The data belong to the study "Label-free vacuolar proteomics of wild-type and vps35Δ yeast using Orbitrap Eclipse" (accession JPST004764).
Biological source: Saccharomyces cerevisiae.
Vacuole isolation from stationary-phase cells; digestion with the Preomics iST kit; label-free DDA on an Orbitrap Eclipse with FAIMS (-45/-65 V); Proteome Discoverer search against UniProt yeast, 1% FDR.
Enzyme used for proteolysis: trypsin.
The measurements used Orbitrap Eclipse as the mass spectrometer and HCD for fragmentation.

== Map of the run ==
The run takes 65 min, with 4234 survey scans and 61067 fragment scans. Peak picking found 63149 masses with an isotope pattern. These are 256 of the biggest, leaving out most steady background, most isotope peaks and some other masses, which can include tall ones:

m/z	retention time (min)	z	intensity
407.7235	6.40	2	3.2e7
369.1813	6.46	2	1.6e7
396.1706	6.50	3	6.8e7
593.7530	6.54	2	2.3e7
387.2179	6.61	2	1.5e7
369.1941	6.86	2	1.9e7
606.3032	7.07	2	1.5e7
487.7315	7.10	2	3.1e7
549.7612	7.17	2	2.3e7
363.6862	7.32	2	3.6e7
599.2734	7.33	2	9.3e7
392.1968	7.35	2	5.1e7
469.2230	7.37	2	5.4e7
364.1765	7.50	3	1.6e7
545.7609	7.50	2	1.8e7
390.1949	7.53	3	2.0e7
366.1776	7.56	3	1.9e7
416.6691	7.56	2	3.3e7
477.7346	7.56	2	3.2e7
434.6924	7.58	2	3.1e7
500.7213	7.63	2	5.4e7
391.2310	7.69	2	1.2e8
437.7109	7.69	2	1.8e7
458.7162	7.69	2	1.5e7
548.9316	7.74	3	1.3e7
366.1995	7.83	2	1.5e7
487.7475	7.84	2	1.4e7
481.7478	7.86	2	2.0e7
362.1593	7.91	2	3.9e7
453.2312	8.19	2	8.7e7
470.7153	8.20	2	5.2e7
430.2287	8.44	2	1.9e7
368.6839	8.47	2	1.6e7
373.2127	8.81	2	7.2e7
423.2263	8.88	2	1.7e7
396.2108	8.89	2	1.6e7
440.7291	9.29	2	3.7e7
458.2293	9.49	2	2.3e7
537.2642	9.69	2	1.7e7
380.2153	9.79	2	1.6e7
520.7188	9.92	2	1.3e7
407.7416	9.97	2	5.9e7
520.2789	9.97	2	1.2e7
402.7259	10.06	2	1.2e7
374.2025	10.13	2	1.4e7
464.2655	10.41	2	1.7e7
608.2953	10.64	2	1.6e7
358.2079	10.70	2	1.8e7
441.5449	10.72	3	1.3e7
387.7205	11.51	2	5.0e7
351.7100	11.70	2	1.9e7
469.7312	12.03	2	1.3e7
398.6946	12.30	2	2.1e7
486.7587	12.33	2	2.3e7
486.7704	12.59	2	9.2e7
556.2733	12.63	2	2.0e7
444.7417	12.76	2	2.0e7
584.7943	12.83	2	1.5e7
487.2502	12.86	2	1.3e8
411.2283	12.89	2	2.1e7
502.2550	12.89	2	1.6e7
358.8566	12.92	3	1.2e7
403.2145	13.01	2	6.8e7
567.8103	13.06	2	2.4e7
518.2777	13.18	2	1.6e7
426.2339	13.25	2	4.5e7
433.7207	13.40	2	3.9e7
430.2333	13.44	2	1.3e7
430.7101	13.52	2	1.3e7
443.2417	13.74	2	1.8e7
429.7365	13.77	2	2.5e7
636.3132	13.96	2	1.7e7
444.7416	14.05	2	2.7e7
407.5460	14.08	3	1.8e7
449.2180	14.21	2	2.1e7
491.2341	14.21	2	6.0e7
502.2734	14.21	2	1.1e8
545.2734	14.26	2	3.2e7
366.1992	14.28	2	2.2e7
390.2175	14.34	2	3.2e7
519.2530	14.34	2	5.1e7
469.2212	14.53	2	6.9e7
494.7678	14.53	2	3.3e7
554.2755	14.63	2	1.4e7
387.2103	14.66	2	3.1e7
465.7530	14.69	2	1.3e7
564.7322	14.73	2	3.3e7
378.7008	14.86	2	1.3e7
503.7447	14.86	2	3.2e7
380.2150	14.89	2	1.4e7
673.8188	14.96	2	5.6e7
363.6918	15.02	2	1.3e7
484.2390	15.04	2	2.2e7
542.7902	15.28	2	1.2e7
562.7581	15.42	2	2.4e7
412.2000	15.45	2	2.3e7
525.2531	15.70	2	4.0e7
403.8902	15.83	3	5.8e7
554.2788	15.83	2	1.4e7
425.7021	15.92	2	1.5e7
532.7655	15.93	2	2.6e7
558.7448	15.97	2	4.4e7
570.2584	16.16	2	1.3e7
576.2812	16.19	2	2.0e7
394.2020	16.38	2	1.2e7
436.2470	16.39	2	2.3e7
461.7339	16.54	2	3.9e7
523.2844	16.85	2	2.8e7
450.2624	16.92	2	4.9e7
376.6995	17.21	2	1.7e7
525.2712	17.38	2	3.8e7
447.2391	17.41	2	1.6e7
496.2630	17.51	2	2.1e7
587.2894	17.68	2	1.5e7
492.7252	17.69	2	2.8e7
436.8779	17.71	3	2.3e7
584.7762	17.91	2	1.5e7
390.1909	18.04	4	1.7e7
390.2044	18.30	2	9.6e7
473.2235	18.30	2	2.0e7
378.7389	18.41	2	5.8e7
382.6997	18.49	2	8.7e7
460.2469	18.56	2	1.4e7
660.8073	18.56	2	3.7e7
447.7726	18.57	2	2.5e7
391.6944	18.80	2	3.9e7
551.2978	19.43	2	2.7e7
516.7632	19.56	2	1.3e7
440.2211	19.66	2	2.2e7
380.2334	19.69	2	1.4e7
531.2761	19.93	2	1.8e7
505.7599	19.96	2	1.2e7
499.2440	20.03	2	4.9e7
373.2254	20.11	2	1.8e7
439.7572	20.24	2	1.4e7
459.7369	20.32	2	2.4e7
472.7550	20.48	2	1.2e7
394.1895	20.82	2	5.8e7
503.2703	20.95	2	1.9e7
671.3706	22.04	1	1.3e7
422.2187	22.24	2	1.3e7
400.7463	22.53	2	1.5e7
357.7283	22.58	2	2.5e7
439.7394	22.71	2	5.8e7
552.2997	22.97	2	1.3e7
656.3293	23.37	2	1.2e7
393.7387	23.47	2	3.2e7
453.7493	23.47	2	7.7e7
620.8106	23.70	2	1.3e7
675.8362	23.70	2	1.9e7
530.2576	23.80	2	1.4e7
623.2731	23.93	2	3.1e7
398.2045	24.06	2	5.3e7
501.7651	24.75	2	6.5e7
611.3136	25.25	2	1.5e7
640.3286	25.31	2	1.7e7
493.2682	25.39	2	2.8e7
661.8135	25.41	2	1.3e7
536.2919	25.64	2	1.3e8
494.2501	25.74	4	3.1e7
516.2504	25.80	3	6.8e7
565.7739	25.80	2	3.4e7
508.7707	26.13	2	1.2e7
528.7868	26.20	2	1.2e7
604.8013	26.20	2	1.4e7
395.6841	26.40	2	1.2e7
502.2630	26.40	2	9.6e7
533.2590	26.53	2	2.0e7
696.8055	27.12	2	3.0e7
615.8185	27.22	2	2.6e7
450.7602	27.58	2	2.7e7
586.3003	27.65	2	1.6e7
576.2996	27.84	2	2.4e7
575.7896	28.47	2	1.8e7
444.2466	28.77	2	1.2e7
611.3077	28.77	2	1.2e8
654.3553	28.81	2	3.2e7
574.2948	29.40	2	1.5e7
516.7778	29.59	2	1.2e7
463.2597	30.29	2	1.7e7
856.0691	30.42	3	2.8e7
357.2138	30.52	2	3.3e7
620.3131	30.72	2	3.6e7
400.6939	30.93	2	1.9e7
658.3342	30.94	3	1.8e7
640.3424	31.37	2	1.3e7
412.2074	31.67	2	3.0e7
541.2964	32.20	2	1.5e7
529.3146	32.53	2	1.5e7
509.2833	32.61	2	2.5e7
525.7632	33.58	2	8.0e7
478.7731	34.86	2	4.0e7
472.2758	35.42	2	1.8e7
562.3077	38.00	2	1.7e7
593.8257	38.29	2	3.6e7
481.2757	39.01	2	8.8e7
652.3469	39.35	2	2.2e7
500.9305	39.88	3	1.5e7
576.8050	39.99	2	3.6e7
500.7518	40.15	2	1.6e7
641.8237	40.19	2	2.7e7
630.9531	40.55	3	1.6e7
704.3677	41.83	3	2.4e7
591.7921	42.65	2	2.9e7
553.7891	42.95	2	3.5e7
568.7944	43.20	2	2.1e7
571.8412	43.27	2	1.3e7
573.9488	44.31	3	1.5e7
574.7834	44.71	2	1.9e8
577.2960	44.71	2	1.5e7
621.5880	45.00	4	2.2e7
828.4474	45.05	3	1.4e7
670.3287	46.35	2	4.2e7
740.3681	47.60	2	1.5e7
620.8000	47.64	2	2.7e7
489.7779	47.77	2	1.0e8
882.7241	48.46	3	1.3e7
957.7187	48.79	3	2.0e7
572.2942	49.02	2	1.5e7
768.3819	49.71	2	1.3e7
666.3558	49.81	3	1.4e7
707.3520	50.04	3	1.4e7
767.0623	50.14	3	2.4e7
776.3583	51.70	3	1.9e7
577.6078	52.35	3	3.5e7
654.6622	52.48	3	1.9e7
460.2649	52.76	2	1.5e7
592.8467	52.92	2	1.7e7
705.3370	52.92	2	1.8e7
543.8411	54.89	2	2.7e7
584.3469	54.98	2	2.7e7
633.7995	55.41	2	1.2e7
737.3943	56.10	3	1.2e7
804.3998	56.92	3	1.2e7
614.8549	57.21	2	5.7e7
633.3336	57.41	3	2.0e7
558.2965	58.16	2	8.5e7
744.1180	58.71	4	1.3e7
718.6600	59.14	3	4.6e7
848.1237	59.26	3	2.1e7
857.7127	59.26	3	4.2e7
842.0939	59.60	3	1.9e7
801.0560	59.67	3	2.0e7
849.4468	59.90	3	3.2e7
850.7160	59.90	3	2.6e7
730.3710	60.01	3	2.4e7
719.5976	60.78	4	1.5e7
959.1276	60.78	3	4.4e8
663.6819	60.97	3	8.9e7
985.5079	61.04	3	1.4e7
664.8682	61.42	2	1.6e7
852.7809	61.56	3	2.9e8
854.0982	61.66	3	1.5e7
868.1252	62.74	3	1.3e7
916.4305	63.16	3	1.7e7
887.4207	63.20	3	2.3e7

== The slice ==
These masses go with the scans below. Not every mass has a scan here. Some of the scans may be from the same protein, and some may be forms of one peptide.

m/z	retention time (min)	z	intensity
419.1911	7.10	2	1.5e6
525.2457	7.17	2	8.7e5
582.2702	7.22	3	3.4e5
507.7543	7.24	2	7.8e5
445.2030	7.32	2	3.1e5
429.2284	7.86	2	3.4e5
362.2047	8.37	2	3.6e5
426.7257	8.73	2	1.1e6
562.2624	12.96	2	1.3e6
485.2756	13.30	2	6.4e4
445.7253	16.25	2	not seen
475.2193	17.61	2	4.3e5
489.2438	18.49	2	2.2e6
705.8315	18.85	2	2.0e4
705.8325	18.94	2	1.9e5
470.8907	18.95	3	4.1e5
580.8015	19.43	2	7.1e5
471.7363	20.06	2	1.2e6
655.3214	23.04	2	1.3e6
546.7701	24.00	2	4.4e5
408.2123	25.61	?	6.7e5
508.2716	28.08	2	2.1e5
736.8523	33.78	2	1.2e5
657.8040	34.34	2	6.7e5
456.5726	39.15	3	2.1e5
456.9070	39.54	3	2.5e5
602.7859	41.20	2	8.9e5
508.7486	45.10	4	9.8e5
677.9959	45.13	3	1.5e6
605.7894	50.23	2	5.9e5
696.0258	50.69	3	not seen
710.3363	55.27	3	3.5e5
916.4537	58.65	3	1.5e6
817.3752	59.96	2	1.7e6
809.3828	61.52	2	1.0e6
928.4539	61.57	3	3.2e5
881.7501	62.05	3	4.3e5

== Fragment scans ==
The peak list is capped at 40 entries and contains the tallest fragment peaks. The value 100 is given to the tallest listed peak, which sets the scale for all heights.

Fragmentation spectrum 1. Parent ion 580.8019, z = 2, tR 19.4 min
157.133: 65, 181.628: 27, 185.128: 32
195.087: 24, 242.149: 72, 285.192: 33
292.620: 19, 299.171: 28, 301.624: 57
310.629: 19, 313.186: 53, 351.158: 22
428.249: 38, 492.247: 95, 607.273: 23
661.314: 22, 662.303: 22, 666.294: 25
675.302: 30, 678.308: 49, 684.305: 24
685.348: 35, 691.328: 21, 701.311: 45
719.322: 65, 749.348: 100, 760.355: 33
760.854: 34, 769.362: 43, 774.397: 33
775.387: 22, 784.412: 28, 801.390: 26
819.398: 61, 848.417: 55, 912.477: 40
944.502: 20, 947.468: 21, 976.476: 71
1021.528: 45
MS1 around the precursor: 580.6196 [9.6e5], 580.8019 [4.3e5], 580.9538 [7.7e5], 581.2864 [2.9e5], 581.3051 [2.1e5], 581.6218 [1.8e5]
Suggested sequence: ALGAVAADPTM(+15.99)K, probability 99%
From: Glycerol-3-phosphate O-acyltransferase 2 (GPT2, P36148)
Explained peaks: y4+ (492.247); y5+ +D (607.273); y6+ +A (678.308); y7+ +A (749.348); y8+ +V (848.417); y10+ +GA (976.476); b2+ +AL (185.128); b3+ +G (242.149); b4+ +A (313.186); y4-CH4SO+ (428.249); y7-CH4SO+ (685.348); y10-CH4SO+ (912.477); a2+ (157.133); a4+ (285.192); internal GAVA (299.171)

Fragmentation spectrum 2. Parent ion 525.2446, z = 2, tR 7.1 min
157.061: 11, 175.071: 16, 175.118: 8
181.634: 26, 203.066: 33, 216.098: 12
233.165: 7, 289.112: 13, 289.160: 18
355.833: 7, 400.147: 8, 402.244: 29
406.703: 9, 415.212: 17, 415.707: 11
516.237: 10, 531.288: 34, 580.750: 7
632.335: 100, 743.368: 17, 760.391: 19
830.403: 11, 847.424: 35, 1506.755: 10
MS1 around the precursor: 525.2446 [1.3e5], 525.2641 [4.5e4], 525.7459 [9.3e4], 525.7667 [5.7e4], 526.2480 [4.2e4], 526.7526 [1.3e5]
Suggested sequence: SDSQTEINR, probability 99%
From: Fatty aldehyde dehydrogenase HFD1 (HFD1, Q04458)
Explained peaks: y1+ +R (175.118); y2+ +N (289.160); y3+ +I (402.244); y4+ +E (531.288); y5+ +T (632.335); y6+ +Q (760.391); y7+ +S (847.424); b2+ +SD (203.066); y6-NH3+ (743.368); y7-NH3+ (830.403); y7-H2O++ (415.212); y7-NH3++ (415.707); b4-H2O+ (400.147); a2+ (175.071); prec-H2O++ (516.237); internal SQ (216.098)

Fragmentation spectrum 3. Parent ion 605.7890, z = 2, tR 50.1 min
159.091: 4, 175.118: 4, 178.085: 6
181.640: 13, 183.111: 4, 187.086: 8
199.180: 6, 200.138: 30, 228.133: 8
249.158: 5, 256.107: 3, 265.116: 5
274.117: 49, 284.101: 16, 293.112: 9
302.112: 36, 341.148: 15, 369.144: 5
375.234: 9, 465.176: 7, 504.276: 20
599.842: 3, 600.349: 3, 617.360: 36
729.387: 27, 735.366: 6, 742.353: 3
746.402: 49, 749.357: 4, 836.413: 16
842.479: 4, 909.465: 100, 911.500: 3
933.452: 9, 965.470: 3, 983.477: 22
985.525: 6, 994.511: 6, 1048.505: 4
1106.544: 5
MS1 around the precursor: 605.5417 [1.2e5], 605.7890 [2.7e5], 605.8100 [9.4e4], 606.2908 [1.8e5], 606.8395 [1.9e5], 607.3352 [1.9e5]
Suggested sequence: DWYEIESIR, probability 99%
From: Uncharacterized peptidase YFR006W (YFR006W, P43590)
Explained peaks: y1+ +R (175.118); y3+ +SI (375.234); y4+ +E (504.276); y5+ +I (617.360); y6+ +E (746.402); y7+ +Y (909.465); b2+ +DW (302.112); b3+ +Y (465.176); b2-H2O+ (284.101); a2+ (274.117); internal YE-CO (265.116); internal YE (293.112); W immonium (159.091)

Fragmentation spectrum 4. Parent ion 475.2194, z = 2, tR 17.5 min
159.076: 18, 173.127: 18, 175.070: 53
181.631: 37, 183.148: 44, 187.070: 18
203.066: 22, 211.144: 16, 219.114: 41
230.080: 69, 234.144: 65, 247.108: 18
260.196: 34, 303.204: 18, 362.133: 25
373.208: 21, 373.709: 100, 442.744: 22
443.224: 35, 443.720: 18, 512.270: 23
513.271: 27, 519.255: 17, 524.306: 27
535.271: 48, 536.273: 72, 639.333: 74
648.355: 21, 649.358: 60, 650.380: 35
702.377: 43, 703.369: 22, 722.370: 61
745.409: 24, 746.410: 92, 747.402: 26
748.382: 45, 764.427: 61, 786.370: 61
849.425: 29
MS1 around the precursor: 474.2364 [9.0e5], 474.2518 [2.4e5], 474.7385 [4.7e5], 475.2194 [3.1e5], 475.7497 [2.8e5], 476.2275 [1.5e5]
Suggested sequence: YM(+15.99)DTYLK, probability 80%
From: Acetyl-coenzyme A synthetase 2 (ACS2, P52910), if the peptide is right
Explained peaks: y2+ +LK (260.196); y4+ +TY (524.306); y5+ +D (639.333); y6+ +M(+15.99) (786.370); y6-CH4SO+ (722.370); b2-CH4SO+ (247.108); b3-CH4SO+ (362.133); prec-CH4SO++ (443.224)

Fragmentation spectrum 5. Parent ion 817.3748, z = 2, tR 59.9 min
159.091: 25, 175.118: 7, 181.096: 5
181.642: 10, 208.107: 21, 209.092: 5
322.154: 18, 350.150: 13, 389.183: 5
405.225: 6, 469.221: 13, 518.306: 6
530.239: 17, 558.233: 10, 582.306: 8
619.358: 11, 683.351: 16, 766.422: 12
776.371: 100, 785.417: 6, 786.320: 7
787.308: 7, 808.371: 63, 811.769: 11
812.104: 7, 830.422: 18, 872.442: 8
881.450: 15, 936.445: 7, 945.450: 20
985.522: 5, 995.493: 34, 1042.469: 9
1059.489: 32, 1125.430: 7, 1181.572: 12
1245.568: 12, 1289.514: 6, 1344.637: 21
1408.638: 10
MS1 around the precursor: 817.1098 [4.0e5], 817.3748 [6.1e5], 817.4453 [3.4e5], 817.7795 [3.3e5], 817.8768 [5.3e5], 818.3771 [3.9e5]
Suggested sequence: QPYWNDFTLFM(+15.99)R, probability 99%
From: Fatty aldehyde dehydrogenase HFD1 (HFD1, Q04458)
Explained peaks: y1+ +R (175.118); y2+ +M(+15.99) (322.154); y3+ +F (469.221); y4+ +L (582.306); y5+ +T (683.351); y6+ +F (830.422); y7+ +D (945.450); y8+ +N (1059.489); y9+ +W (1245.568); y10+ +Y (1408.638); b3+ +QPY (389.183); y3-CH4SO+ (405.225); y4-CH4SO+ (518.306); y5-CH4SO+ (619.358); y6-CH4SO+ (766.422); y7-CH4SO+ (881.450); y8-CH4SO+ (995.493); y8-NH3+ (1042.469); y9-CH4SO+ (1181.572); y10-CH4SO+ (1344.637); b2-H2O+ (208.107); b2-NH3+ (209.092); b4-NH3+ (558.233); b6-H2O+ (786.320); b6-NH3+ (787.308); prec-H2O++ (808.371); internal YW (350.150); W immonium (159.091)

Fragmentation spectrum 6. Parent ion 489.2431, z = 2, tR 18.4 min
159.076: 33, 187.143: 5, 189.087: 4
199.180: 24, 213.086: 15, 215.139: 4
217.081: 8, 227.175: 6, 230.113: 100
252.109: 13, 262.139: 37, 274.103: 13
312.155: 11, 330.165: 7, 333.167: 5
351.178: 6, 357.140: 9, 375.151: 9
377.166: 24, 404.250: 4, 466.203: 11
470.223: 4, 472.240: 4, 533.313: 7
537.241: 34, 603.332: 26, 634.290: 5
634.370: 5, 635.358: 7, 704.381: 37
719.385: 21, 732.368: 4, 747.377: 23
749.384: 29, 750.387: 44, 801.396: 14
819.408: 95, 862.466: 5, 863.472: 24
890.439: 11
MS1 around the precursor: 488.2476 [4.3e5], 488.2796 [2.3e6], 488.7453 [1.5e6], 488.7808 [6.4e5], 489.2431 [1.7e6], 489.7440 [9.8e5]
Suggested sequence: SADTILDDK, probability 99%
From: Protein MAM3 (MAM3, Q12296)
Explained peaks: y2+ +DK (262.139); y3+ +D (377.166); y5+ +IL (603.332); y6+ +T (704.381); y7+ +D (819.408); y8+ +A (890.439); b2+ +SA (159.076); b3+ +D (274.103); b4+ +T (375.151); y4-H2O+ (472.240); y7-H2O+ (801.396); b4-H2O+ (357.140); b5-H2O+ (470.223); internal TI-CO (187.143); internal DT-CO (189.087); internal IL-CO (199.180); internal TI (215.139); internal DT (217.081); internal IL (227.175); internal DTI-H2O (312.155); internal DTI (330.165)

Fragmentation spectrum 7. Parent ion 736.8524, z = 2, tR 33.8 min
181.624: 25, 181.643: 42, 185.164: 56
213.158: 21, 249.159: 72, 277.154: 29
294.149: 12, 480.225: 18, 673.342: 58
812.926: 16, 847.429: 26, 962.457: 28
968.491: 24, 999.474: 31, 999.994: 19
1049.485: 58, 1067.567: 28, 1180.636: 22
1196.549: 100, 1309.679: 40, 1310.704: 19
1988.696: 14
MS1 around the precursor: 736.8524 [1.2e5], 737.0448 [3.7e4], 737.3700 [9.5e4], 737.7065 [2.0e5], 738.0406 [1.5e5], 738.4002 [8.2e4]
Suggested sequence: YIFSDSQTEINR, probability 90%
From: Fatty aldehyde dehydrogenase HFD1 (HFD1, Q04458)
Explained peaks: y7+ (847.429); y8+ +D (962.457); y9+ +S (1049.485); y10+ +F (1196.549); b2+ +YI (277.154); a2+ (249.159)

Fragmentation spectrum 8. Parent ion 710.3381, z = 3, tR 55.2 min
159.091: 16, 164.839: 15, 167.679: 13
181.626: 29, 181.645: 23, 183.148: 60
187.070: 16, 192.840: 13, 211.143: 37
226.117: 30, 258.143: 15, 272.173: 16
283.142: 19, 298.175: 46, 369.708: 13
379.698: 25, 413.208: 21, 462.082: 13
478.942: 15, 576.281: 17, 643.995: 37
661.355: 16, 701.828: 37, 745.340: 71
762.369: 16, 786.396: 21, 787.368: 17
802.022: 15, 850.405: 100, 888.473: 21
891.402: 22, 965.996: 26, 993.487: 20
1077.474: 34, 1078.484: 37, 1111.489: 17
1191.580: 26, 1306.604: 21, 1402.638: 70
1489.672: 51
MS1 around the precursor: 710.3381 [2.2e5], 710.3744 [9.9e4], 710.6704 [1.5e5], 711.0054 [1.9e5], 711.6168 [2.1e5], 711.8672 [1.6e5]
Suggested sequence: GSVGEPISPDLWEWYHEK, probability 90%
From: Acetyl-coenzyme A synthetase 2 (ACS2, P52910)
Explained peaks: y3+ +HEK (413.208); y4+ +Y (576.281); y5+ +W (762.369); y6+ +E (891.402); y7+ +W (1077.474); y10+ +PDL (1402.638); y10++ (701.828); y11+ +S (1489.672); y11++ (745.340); y13++ +PI (850.405); y2-H2O+ (258.143); b3-H2O+ (226.117); b4-H2O+ (283.142); internal PI-CO (183.148); internal GE (187.070); internal PI (211.143); internal PIS (298.175); W immonium (159.091); y7+ 13C (1078.484)

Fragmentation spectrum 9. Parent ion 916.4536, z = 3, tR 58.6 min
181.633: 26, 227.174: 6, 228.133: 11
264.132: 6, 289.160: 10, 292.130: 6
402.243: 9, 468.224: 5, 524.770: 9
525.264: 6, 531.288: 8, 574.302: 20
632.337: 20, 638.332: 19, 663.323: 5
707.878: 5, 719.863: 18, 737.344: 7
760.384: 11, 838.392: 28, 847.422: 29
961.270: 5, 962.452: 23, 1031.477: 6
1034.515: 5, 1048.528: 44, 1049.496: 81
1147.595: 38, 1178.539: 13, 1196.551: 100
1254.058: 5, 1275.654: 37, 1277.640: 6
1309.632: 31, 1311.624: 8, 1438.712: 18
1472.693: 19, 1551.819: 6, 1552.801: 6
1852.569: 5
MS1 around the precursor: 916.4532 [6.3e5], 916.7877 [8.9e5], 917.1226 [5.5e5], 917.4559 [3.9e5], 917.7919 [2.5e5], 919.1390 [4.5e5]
Relative to scan 7, the neutral mass is about 1274.65 Da heavier. Shared peaks include scan 7's y7+, y8+, y9+ and y10+. Shifted by that mass: scan 7's b2+ to 1551.819 (b13+ here).
Suggested sequence: IIEEHDTPLVQYIFSDSQTEINR, probability 99%
From: Fatty aldehyde dehydrogenase HFD1 (HFD1, Q04458)
Explained peaks: y2+ +NR (289.160); y3+ +I (402.243); y4+ +E (531.288); y5+ +T (632.337); y6+ +Q (760.384); y7+ +S (847.422); y8+ +D (962.452); y9+ +S (1049.496); y10+ +F (1196.551); y11+ +I (1309.632); y12+ +Y (1472.693); b2+ +II (227.174); b6+ (737.344); b7+ +T (838.392); b8++ +P (468.224); b9+ +L (1048.528); b9++ (524.770); b10+ +V (1147.595); b10++ (574.302); b11+ +Q (1275.654); b11++ (638.332); b12+ +Y (1438.712); b12++ (719.863); b13+ +I (1551.819); y9-H2O+ (1031.477); y10-H2O+ (1178.539); internal VQ (228.133); internal QY-CO (264.132); internal QY (292.130)

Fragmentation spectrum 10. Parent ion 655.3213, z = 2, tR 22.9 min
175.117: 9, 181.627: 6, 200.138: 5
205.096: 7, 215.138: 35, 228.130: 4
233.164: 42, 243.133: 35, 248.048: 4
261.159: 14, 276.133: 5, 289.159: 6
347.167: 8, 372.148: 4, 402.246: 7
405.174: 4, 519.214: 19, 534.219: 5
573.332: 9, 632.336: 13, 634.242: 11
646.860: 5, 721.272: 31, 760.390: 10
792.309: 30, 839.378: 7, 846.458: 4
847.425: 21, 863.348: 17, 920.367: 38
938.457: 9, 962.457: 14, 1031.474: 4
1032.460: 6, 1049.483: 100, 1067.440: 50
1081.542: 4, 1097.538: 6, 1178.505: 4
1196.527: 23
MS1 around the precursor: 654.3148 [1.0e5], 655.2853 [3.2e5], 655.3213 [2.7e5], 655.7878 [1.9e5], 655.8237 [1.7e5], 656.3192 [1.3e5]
Relative to scan 7, the neutral mass is about 163.06 Da lighter. The peaks in common include that scan's y7+, y8+ and y9+.
Suggested sequence: IFSDSQTEINR, probability 99%
From: Fatty aldehyde dehydrogenase HFD1 (HFD1, Q04458)
Explained peaks: y1+ +R (175.117); y2+ +N (289.159); y3+ +I (402.246); y5+ +TE (632.336); y6+ +Q (760.390); y7+ +S (847.425); y8+ +D (962.457); y9+ +S (1049.483); b2+ +IF (261.159); y9-H2O+ (1031.474); y9-NH3+ (1032.460); a2+ (233.164)

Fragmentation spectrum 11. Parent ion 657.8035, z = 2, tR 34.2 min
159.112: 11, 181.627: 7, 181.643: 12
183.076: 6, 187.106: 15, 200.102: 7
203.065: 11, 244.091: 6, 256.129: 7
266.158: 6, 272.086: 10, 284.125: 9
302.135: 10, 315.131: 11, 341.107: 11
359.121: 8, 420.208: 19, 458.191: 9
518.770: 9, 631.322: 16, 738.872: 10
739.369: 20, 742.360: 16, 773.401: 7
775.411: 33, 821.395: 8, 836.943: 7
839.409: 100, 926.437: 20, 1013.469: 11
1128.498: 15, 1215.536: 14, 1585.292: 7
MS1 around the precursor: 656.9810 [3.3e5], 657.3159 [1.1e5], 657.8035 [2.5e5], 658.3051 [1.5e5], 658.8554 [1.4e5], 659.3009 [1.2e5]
Suggested sequence: VSDSSPPFM(+15.99)FGK, probability 99%
From: Fatty aldehyde dehydrogenase HFD1 (HFD1, Q04458)
Explained peaks: y6+ (742.360); y7+ +P (839.409); y7++ (420.208); y8+ +S (926.437); y9+ +S (1013.469); y10+ +D (1128.498); y11+ +S (1215.536); b2+ +VS (187.106); b3+ +D (302.135); y7-CH4SO+ (775.411); b3-H2O+ (284.125); b5-H2O+ (458.191); a2+ (159.112); internal SD (203.065)

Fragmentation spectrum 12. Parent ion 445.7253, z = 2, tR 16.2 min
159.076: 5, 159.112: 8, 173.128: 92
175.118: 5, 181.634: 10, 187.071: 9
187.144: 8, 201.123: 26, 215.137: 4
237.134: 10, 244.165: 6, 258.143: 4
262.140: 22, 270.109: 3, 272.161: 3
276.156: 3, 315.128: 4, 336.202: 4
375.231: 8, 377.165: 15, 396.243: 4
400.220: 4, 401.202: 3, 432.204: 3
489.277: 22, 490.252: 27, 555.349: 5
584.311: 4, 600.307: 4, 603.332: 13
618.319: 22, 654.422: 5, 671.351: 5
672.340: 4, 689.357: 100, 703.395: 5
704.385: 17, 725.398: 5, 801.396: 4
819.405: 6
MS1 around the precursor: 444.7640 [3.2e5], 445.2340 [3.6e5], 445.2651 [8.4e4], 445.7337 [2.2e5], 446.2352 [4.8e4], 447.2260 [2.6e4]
Relative to scan 6, this peptide measures about 87.04 Da lighter. Shared peaks include that scan's y2+, y3+, y5+, y6+ and y7+. Shifted by that mass: scan 6's b3+ to 187.071 (b2+ here).
Suggested sequence: ADTILDDK, probability 99%
From: Protein MAM3 (MAM3, Q12296)
Explained peaks: y2+ +DK (262.140); y3+ +D (377.165); y4+ +L (490.252); y5+ +I (603.332); y6+ +T (704.385); y7+ +D (819.405); b2+ +AD (187.071); b4+ +TI (401.202); y7-H2O+ (801.396); b3-H2O+ (270.109); a2+ (159.076)

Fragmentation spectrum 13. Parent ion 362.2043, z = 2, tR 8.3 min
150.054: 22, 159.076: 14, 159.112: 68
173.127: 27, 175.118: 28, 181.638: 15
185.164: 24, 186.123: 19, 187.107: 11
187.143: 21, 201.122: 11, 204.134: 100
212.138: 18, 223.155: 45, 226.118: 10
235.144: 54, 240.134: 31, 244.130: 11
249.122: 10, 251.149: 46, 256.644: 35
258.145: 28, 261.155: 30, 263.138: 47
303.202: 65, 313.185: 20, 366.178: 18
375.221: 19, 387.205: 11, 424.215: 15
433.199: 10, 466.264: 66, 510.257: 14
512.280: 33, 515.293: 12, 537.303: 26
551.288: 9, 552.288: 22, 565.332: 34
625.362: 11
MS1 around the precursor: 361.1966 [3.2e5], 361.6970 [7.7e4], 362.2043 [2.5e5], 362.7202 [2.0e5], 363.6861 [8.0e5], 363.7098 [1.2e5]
Suggested sequence: GTVYVGK, probability 90%
From: Signal peptidase complex subunit 2 (SPC2, Q04969)
Explained peaks: y2+ +GK (204.134); y3+ +V (303.202); y4+ +Y (466.264); y5+ +V (565.332); b2+ +GT (159.076); b3+ +V (258.145); y2-H2O+ (186.123); y2-NH3+ (187.107); b3-H2O+ (240.134)

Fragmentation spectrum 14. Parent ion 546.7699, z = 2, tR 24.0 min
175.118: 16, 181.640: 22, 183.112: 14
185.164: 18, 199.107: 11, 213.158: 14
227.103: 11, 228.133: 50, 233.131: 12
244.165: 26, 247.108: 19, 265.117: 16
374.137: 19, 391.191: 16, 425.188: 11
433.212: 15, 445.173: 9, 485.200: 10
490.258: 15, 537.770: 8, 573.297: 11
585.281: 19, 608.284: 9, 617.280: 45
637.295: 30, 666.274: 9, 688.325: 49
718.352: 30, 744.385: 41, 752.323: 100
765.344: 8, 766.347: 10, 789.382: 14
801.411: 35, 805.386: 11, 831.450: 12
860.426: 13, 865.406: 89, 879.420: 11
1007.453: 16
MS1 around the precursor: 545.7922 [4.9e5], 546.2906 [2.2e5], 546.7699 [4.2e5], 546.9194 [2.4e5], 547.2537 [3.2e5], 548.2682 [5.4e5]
Suggested sequence: GAVLDM(+15.99)VTDR, probability 99%
From: CDP-diacylglycerol--inositol 3-phosphatidyltransferase (PIS1, P06197)
Explained peaks: y1+ +R (175.118); y3+ +TD (391.191); y4+ +V (490.258); y5+ +M(+15.99) (637.295); y6+ +D (752.323); y7+ +L (865.406); y7++ (433.212); b3+ +GAV (228.133); y5-CH4SO+ (573.297); y6-CH4SO+ (688.325); y7-CH4SO+ (801.411); prec-H2O++ (537.770)

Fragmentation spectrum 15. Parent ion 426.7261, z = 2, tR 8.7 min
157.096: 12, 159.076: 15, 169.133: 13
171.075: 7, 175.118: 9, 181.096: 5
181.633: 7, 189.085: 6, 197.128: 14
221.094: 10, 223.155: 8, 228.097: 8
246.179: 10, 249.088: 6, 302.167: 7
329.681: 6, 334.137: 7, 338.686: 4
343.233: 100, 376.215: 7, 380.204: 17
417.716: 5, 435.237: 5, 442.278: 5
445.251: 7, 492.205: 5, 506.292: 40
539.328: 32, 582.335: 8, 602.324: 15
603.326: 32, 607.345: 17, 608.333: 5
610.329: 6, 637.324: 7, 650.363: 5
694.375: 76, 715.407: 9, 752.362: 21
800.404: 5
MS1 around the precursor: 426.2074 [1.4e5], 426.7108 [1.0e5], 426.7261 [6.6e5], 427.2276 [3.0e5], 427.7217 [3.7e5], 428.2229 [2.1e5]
Suggested sequence: unidentified

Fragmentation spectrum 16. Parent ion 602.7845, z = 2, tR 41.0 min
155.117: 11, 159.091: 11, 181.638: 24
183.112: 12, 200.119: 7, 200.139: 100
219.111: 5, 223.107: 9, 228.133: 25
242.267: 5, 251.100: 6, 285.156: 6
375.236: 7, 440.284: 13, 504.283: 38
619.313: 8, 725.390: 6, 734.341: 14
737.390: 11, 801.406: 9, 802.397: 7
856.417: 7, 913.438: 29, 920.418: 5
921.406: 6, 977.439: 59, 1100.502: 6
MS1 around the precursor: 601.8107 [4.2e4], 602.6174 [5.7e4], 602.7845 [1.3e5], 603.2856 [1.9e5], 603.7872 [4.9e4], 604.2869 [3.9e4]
Suggested sequence: NIGWDDPLM(+15.99)K, probability 99%
From: Fatty aldehyde dehydrogenase HFD1 (HFD1, Q04458)
Explained peaks: y4+ (504.283); y5+ +D (619.313); y6+ +D (734.341); y7+ +W (920.418); y8+ +G (977.439); b2+ +NI (228.133); b3+ +G (285.156); y4-CH4SO+ (440.284); y7-CH4SO+ (856.417); y8-CH4SO+ (913.438); a2+ (200.139); W immonium (159.091)

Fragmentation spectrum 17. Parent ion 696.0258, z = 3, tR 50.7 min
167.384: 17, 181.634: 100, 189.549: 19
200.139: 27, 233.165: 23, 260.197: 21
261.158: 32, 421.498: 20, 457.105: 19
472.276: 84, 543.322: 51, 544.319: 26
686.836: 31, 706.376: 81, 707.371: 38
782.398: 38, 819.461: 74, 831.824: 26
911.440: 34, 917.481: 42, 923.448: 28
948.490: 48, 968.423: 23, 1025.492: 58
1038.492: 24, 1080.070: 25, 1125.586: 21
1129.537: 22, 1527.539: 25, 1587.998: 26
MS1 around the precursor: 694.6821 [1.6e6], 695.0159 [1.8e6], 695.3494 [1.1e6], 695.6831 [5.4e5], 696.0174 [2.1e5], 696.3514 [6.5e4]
Suggested sequence: DNLKPVDENLEIYAPDLK, probability 99%
From: Glycerol-3-phosphate O-acyltransferase 2 (GPT2, P36148)
Explained peaks: y2+ +LK (260.197); y4+ +PD (472.276); y5+ +A (543.322); y6+ +Y (706.376); y7+ +I (819.461); y8+ +E (948.490); b7+ (782.398); b8+ +E (911.440); b9+ +N (1025.492)

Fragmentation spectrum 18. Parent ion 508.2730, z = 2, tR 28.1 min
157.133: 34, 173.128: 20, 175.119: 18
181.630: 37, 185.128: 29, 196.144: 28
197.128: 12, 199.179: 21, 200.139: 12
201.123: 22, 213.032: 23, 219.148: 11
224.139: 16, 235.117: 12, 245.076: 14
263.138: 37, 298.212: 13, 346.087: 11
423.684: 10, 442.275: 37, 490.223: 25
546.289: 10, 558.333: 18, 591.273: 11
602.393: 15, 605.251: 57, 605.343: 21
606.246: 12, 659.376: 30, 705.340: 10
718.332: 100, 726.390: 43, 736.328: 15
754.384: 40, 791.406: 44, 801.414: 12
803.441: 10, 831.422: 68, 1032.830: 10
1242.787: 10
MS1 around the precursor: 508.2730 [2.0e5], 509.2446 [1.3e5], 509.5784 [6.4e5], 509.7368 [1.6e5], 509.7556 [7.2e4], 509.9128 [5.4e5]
Suggested sequence: ALIIDEADR, probability 99%
From: ATP-dependent RNA helicase HAS1 (HAS1, Q03532)
Explained peaks: y1+ +R (175.119); y4+ +EAD (490.223); y5+ +D (605.251); y6+ +I (718.332); y7+ +I (831.422); b2+ +AL (185.128); b3+ +I (298.212); b7+ (726.390); a2+ (157.133)

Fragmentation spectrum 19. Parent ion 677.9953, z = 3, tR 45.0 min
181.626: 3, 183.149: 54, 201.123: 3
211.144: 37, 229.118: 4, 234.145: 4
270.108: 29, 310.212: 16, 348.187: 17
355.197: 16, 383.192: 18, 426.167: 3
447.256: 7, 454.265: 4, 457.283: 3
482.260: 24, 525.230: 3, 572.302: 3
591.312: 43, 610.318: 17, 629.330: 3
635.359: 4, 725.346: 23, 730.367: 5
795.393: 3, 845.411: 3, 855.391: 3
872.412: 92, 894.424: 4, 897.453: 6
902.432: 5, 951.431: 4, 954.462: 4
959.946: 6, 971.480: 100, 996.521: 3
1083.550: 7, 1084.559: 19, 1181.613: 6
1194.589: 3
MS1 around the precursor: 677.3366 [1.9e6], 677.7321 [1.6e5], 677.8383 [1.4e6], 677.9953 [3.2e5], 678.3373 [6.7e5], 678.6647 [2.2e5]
Suggested sequence: IDNTETFQSVFDHLHTK, probability 90%
From: Glycerol-3-phosphate O-acyltransferase 2 (GPT2, P36148)
Explained peaks: y5+ (635.359); y7+ +FD (897.453); y8+ +V (996.521); y9+ +S (1083.550); y12++ +TFQ (730.367); y14++ +TE (845.411); y15++ +N (902.432); y16++ +D (959.946); b2+ +ID (229.118); y10-NH3+ (1194.589); y16-NH3++ (951.431); a2+ (201.123)
Likely also present: GDPIVFDYVNSK [z=2] - y2+ (234.145); b3+ (270.108); y3+ (348.187); b4+ (383.192); y4+ (447.256); b5+ (482.260); y5+ (610.318); b6+ (629.330); y6+ (725.346); y7+ (872.412); y8+ (971.480); y9+ (1084.559); y10+ (1181.613)

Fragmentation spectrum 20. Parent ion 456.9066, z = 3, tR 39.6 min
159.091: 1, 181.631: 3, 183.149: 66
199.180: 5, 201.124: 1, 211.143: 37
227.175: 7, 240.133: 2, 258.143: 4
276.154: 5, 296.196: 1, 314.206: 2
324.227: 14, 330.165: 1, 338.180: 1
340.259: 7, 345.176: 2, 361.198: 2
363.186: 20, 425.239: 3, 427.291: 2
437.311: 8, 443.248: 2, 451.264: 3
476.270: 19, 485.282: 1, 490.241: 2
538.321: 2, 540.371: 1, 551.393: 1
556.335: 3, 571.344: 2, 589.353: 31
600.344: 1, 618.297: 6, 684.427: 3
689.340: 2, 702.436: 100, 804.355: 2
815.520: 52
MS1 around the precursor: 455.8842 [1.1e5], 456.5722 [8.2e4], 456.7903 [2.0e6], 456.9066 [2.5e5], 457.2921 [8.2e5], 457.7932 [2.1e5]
Suggested sequence: HSILIDAGAEWR via the M+1 peak, probability 65%
From: Uncharacterized peptidase YFR006W (YFR006W, P43590), if the peptide is right
Explained peaks: y2+ +WR (361.198); y3+ +E (490.241); y5+ +GA (618.297); y6+ +A (689.340); y6++ (345.176); y7+ +D (804.355); b3+ +HSI (338.180); b4+ +L (451.264); W immonium (159.091)

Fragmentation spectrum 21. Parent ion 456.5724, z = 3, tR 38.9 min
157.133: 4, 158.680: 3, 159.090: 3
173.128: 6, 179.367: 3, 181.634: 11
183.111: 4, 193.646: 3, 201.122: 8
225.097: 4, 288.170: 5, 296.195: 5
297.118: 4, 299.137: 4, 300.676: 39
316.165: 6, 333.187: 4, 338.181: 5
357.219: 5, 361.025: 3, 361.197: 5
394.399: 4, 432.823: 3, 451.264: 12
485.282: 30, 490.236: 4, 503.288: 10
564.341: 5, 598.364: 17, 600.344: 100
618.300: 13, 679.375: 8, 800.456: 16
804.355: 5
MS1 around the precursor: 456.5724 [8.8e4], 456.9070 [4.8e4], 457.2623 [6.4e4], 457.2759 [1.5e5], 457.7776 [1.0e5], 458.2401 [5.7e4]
Suggested sequence: HSILIDAGAEWR, probability 99%
From: Uncharacterized peptidase YFR006W (YFR006W, P43590)
Explained peaks: y2+ +WR (361.197); y3+ +E (490.236); y5+ +GA (618.300); y7+ +DA (804.355); b2+ +HS (225.097); b3+ +I (338.181); b4+ +L (451.264); b6+ +ID (679.375); W immonium (159.090)

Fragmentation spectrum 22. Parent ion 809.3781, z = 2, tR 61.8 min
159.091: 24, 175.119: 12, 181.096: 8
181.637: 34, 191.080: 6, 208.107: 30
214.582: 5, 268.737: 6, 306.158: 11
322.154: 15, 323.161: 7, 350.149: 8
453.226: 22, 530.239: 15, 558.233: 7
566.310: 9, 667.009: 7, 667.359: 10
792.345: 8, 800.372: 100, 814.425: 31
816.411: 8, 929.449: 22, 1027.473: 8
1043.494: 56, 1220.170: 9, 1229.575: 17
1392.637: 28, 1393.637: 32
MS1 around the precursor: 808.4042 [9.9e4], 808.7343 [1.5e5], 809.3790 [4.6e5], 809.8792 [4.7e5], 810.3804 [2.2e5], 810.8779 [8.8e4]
Against scan 5, this peptide measures about 15.99 Da lighter. The peaks in common include scan 5's y1+. Moved by the same mass: scan 5's y2+ to 306.158, y3+ to 453.226, y4+ to 566.310, y5+ to 667.359, y6+ to 814.425.
Suggested sequence: QPYWNDFTLFMR, probability 99%
From: Fatty aldehyde dehydrogenase HFD1 (HFD1, Q04458)
Explained peaks: y1+ +R (175.119); y2+ +M (306.158); y3+ +F (453.226); y4+ +L (566.310); y5+ +T (667.359); y6+ +F (814.425); y7+ +D (929.449); y8+ +N (1043.494); y9+ +W (1229.575); y10+ +Y (1392.637); b2-H2O+ (208.107); b4-NH3+ (558.233); prec-H2O++ (800.372); internal YW-CO (322.154); internal YW (350.149); W immonium (159.091); y10+ 13C (1393.637)

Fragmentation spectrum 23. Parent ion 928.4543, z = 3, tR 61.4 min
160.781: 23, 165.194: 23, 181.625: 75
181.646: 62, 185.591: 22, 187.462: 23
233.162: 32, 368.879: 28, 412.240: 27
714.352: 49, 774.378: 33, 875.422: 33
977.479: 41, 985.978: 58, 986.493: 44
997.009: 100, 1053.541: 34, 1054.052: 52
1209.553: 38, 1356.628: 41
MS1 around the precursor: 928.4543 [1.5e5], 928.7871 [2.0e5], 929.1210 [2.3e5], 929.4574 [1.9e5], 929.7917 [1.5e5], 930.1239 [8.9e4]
Suggested sequence: RVEEIM(+15.99)TPIENVFTMSADTILDDK, probability 60%
From: Protein MAM3 (MAM3, Q12296), if the peptide is right
Explained peaks: y9+ (977.479); y11+ +TM (1209.553); y12+ +F (1356.628); b6+ (774.378); b7+ +T (875.422); b12++ (714.352)

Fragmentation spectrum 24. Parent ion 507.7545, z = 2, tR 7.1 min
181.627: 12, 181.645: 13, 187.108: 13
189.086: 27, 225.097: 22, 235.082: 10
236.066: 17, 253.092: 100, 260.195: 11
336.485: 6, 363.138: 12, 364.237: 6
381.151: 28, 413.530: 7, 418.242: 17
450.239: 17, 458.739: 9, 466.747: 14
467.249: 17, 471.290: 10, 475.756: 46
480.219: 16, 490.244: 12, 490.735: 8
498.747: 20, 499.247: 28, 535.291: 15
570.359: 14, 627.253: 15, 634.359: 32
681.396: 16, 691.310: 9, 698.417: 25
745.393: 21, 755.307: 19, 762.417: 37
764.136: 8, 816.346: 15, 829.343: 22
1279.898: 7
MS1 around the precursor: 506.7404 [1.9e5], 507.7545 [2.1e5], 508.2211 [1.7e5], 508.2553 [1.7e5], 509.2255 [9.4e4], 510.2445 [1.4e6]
Suggested sequence: DHQVM(+15.99)QLK, probability 99%
From: Glycerol-3-phosphate O-acyltransferase 2 (GPT2, P36148)
Explained peaks: y2+ +LK (260.195); y4+ +M(+15.99)Q (535.291); y5+ +V (634.359); y6+ +Q (762.417); y7++ +H (450.239); b2+ +DH (253.092); b3+ +Q (381.151); b4+ +V (480.219); b5+ +M(+15.99) (627.253); b6+ +Q (755.307); y4-CH4SO+ (471.290); y5-CH4SO+ (570.359); y6-CH4SO+ (698.417); y6-NH3+ (745.393); y7-CH4SO++ (418.242); b2-H2O+ (235.082); b3-H2O+ (363.138); b6-CH4SO+ (691.310); a2+ (225.097); prec-CH4SO++ (475.756); prec-H2O++ (498.747); prec-NH3++ (499.247)

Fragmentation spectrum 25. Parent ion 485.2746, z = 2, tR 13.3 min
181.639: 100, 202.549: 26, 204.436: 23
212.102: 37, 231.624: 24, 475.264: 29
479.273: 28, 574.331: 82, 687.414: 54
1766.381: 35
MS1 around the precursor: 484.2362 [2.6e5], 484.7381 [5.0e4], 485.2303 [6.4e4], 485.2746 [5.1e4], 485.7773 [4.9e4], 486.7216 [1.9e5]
Suggested sequence: NPAIVQTAR, probability 99%
From: Glycerol-3-phosphate O-acyltransferase 2 (GPT2, P36148)
Explained peaks: y4+ (475.264); y5+ +V (574.331); y6+ +I (687.414); b2+ +NP (212.102)

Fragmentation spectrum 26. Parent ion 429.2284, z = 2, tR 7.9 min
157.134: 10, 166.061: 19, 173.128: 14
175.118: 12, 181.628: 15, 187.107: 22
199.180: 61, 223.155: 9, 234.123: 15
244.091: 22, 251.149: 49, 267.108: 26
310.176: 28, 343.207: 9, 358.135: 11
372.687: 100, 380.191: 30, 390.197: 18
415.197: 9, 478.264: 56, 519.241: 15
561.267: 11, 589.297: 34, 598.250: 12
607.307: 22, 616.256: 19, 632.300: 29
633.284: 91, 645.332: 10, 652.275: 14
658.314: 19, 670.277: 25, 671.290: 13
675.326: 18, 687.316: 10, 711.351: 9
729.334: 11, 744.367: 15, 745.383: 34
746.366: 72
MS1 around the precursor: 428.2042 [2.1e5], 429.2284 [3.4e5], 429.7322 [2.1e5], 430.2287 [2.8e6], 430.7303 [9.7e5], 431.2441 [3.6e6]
Suggested sequence: IHEPAYK, probability 98%
From: Fatty aldehyde dehydrogenase HFD1 (HFD1, Q04458)
Explained peaks: y2+ +YK (310.176); y4+ +PA (478.264); y5+ +E (607.307); y6+ +H (744.367); y6++ (372.687); b2+ +IH (251.149); b3+ +E (380.191); b6+ +PAY (711.351); y5-H2O+ (589.297); a2+ (223.155)

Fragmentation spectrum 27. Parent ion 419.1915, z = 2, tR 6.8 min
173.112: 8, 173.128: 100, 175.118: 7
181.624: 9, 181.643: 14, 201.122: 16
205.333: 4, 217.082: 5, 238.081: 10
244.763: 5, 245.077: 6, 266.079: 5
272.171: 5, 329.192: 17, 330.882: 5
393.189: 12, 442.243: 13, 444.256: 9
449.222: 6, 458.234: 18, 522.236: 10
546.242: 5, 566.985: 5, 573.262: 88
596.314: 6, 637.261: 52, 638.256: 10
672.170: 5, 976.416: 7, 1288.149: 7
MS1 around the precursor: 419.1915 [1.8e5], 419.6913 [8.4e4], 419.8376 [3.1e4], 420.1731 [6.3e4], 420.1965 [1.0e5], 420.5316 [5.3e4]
Suggested sequence: SLDEAM(+15.99)R, probability 98%
From: Uncharacterized peptidase YFR006W (YFR006W, P43590)
Explained peaks: y1+ +R (175.118); y3+ +AM(+15.99) (393.189); y4+ +E (522.236); y5+ +D (637.261); b2+ +SL (201.122); y3-CH4SO+ (329.192); y4-CH4SO+ (458.234); y5-CH4SO+ (573.262); a2+ (173.128); internal DE-CO (217.082); internal DE (245.077)

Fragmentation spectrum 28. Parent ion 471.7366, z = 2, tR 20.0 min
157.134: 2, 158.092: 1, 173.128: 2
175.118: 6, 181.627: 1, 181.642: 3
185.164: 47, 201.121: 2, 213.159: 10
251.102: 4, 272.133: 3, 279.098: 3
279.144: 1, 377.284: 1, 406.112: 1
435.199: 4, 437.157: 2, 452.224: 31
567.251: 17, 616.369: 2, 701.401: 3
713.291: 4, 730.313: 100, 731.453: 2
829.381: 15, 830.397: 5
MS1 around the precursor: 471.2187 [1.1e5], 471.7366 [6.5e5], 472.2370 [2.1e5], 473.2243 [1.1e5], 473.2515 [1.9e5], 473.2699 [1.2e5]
Suggested sequence: LVYDYNR, probability 99%
From: Glycerol-3-phosphate O-acyltransferase 2 (GPT2, P36148)
Explained peaks: y1+ +R (175.118); y3+ +YN (452.224); y4+ +D (567.251); y5+ +Y (730.313); y6+ +V (829.381); b2+ +LV (213.159); y1-NH3+ (158.092); y2-NH3+ (272.133); y3-NH3+ (435.199); y5-NH3+ (713.291); a2+ (185.164); internal YD-CO (251.102); internal YD (279.098)

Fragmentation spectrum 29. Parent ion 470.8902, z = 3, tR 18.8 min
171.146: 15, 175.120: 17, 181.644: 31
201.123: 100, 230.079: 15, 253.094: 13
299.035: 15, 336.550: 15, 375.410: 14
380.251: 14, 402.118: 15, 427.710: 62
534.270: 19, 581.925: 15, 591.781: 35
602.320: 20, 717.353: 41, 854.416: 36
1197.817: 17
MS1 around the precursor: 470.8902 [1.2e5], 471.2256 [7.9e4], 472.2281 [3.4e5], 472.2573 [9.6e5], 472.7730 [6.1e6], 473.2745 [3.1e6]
Suggested sequence: DLDNVHDENIAR, probability 99%
From: Uncharacterized peptidase YFR006W (YFR006W, P43590)
Explained peaks: y1+ +R (175.120); y5+ (602.320); y6+ +D (717.353); y7+ +H (854.416); y7++ (427.710); y9++ +NV (534.270); y10++ +D (591.781); a2+ (201.123); internal DN (230.079); internal HD (253.094)

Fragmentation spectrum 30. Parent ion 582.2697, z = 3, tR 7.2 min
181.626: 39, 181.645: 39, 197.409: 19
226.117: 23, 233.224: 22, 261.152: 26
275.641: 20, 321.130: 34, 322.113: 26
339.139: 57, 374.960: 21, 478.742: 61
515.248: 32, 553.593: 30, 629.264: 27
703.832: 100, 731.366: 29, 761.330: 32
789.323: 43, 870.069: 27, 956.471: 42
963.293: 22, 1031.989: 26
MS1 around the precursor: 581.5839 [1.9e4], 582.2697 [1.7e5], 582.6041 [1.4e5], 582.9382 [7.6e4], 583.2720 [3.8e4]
Suggested sequence: SNHPSEHPQQDLNNK, probability 90%
From: Protein MAM3 (MAM3, Q12296)
Explained peaks: y2+ +NK (261.152); y6+ (731.366); y8+ +PQ (956.471); y8++ (478.742); y12++ (703.832); b3+ +SNH (339.139); b7+ (789.323); b11++ (629.264); b3-H2O+ (321.130); b3-NH3+ (322.113); a7+ (761.330); internal PQ (226.117)

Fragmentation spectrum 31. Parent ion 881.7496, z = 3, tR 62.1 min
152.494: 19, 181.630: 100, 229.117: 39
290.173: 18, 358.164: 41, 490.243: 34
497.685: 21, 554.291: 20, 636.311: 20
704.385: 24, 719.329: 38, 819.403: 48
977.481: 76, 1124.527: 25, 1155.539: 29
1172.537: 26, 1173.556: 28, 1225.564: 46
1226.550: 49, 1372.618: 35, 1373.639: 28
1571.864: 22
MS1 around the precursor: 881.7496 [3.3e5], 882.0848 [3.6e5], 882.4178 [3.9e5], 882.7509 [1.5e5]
Against scan 12, the neutral mass is about 1752.79 Da heavier. Recurring here: that scan's y4+, y6+ and y7+.
Suggested sequence: VEEIM(+15.99)TPIENVFTM(+15.99)SADTILDDK, probability 99%
From: Protein MAM3 (MAM3, Q12296)
Explained peaks: y4+ (490.243); y6+ +TI (704.385); y7+ +D (819.403); y9+ +SA (977.481); y10+ +M(+15.99) (1124.527); y11+ +T (1225.564); y12+ +F (1372.618); b2+ +VE (229.117); b3+ +E (358.164); b6+ +IM(+15.99)T (719.329); b10+ (1172.537); b10-NH3+ (1155.539)

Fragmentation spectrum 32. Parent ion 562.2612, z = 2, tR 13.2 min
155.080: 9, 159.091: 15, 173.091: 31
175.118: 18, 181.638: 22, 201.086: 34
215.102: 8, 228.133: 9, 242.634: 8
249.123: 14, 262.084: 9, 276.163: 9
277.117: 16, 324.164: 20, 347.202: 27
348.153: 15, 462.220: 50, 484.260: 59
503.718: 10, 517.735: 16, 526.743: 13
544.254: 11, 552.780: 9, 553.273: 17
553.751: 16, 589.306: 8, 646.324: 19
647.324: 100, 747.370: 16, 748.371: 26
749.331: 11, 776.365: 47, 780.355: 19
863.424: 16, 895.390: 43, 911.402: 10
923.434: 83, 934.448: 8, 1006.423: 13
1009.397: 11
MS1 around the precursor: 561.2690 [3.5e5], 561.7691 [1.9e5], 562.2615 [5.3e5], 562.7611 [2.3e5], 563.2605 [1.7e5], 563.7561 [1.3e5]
Suggested sequence: AEFEYHATR, probability 99%
From: Uncharacterized peptidase YFR006W (YFR006W, P43590)
Explained peaks: y1+ +R (175.118); y2+ +T (276.163); y3+ +A (347.202); y4+ +H (484.260); y4++ (242.634); y5+ +Y (647.324); y5++ (324.164); y6+ +E (776.365); y7+ +F (923.434); y7++ (462.220); y8++ +E (526.743); b2+ +AE (201.086); b3+ +F (348.153); y8-H2O++ (517.735); a2+ (173.091); prec-NH3++ (553.751); internal EF-CO (249.123); internal EF (277.117)

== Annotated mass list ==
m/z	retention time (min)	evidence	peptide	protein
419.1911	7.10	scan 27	SLDEAM(+15.99)R	YFR006W
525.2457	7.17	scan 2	SDSQTEINR	HFD1
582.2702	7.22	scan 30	SNHPSEHPQQDLNNK	MAM3
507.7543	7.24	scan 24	DHQVM(+15.99)QLK	GPT2
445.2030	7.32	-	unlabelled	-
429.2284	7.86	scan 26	IHEPAYK	HFD1
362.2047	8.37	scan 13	GTVYVGK	SPC2
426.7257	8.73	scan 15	unlabelled	-
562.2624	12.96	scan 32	AEFEYHATR	YFR006W
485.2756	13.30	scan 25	NPAIVQTAR	GPT2
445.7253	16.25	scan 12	ADTILDDK	MAM3
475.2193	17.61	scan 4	YM(+15.99)DTYLK (uncertain)	ACS2, if the peptide is right
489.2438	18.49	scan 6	SADTILDDK	MAM3
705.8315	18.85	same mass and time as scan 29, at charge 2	DLDNVHDENIAR	YFR006W
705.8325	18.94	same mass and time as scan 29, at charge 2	DLDNVHDENIAR	YFR006W
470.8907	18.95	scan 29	DLDNVHDENIAR	YFR006W
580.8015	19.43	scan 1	ALGAVAADPTM(+15.99)K	GPT2
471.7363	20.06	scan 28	LVYDYNR	GPT2
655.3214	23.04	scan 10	IFSDSQTEINR	HFD1
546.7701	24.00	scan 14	GAVLDM(+15.99)VTDR	PIS1
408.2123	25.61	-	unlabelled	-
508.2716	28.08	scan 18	ALIIDEADR	HAS1
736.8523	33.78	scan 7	YIFSDSQTEINR	HFD1
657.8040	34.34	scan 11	VSDSSPPFM(+15.99)FGK	HFD1
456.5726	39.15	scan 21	HSILIDAGAEWR	YFR006W
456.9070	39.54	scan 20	HSILIDAGAEWR via the M+1 peak (uncertain)	YFR006W, if the peptide is right
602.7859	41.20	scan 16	NIGWDDPLM(+15.99)K	HFD1
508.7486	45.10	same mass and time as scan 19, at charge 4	IDNTETFQSVFDHLHTK	GPT2
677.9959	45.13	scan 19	IDNTETFQSVFDHLHTK	GPT2
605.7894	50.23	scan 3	DWYEIESIR	YFR006W
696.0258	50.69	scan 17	DNLKPVDENLEIYAPDLK	GPT2
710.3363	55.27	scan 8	GSVGEPISPDLWEWYHEK	ACS2
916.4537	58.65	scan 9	IIEEHDTPLVQYIFSDSQTEINR	HFD1
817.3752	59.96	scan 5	QPYWNDFTLFM(+15.99)R	HFD1
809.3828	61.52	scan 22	QPYWNDFTLFMR	HFD1
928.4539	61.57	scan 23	RVEEIM(+15.99)TPIENVFTMSADTILDDK (uncertain)	MAM3, if the peptide is right
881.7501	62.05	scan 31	VEEIM(+15.99)TPIENVFTM(+15.99)SADTILDDK	MAM3

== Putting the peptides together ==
- Scans 1, 17, 19, 24, 25 and 28: 6 peptides of Glycerol-3-phosphate O-acyltransferase 2 (GPT2, P36148). These scans cover residues 140-157, 236-252, 280-291, 409-415, 424-431 and 703-711 of its 743 residues.
- Scans 2, 5, 7, 9, 10, 11, 16, 22 and 26: 8 peptides of Fatty aldehyde dehydrogenase HFD1 (HFD1, Q04458). These scans cover residues 110-121, 314-320, 358-367, 390-412 and 467-478 of its 532 residues.
- Scans 3, 21, 27, 29 and 32: 5 peptides of Uncharacterized peptidase YFR006W (YFR006W, P43590). These scans cover residues 166-172, 201-212, 233-241, 269-277 and 311-322 of its 535 residues. Scan 20 may belong here too.
- Scans 6, 12, 30 and 31: 4 peptides of Protein MAM3 (MAM3, Q12296). These scans cover residues 255-277 and 443-457 of its 706 residues. Scan 23 may belong here too.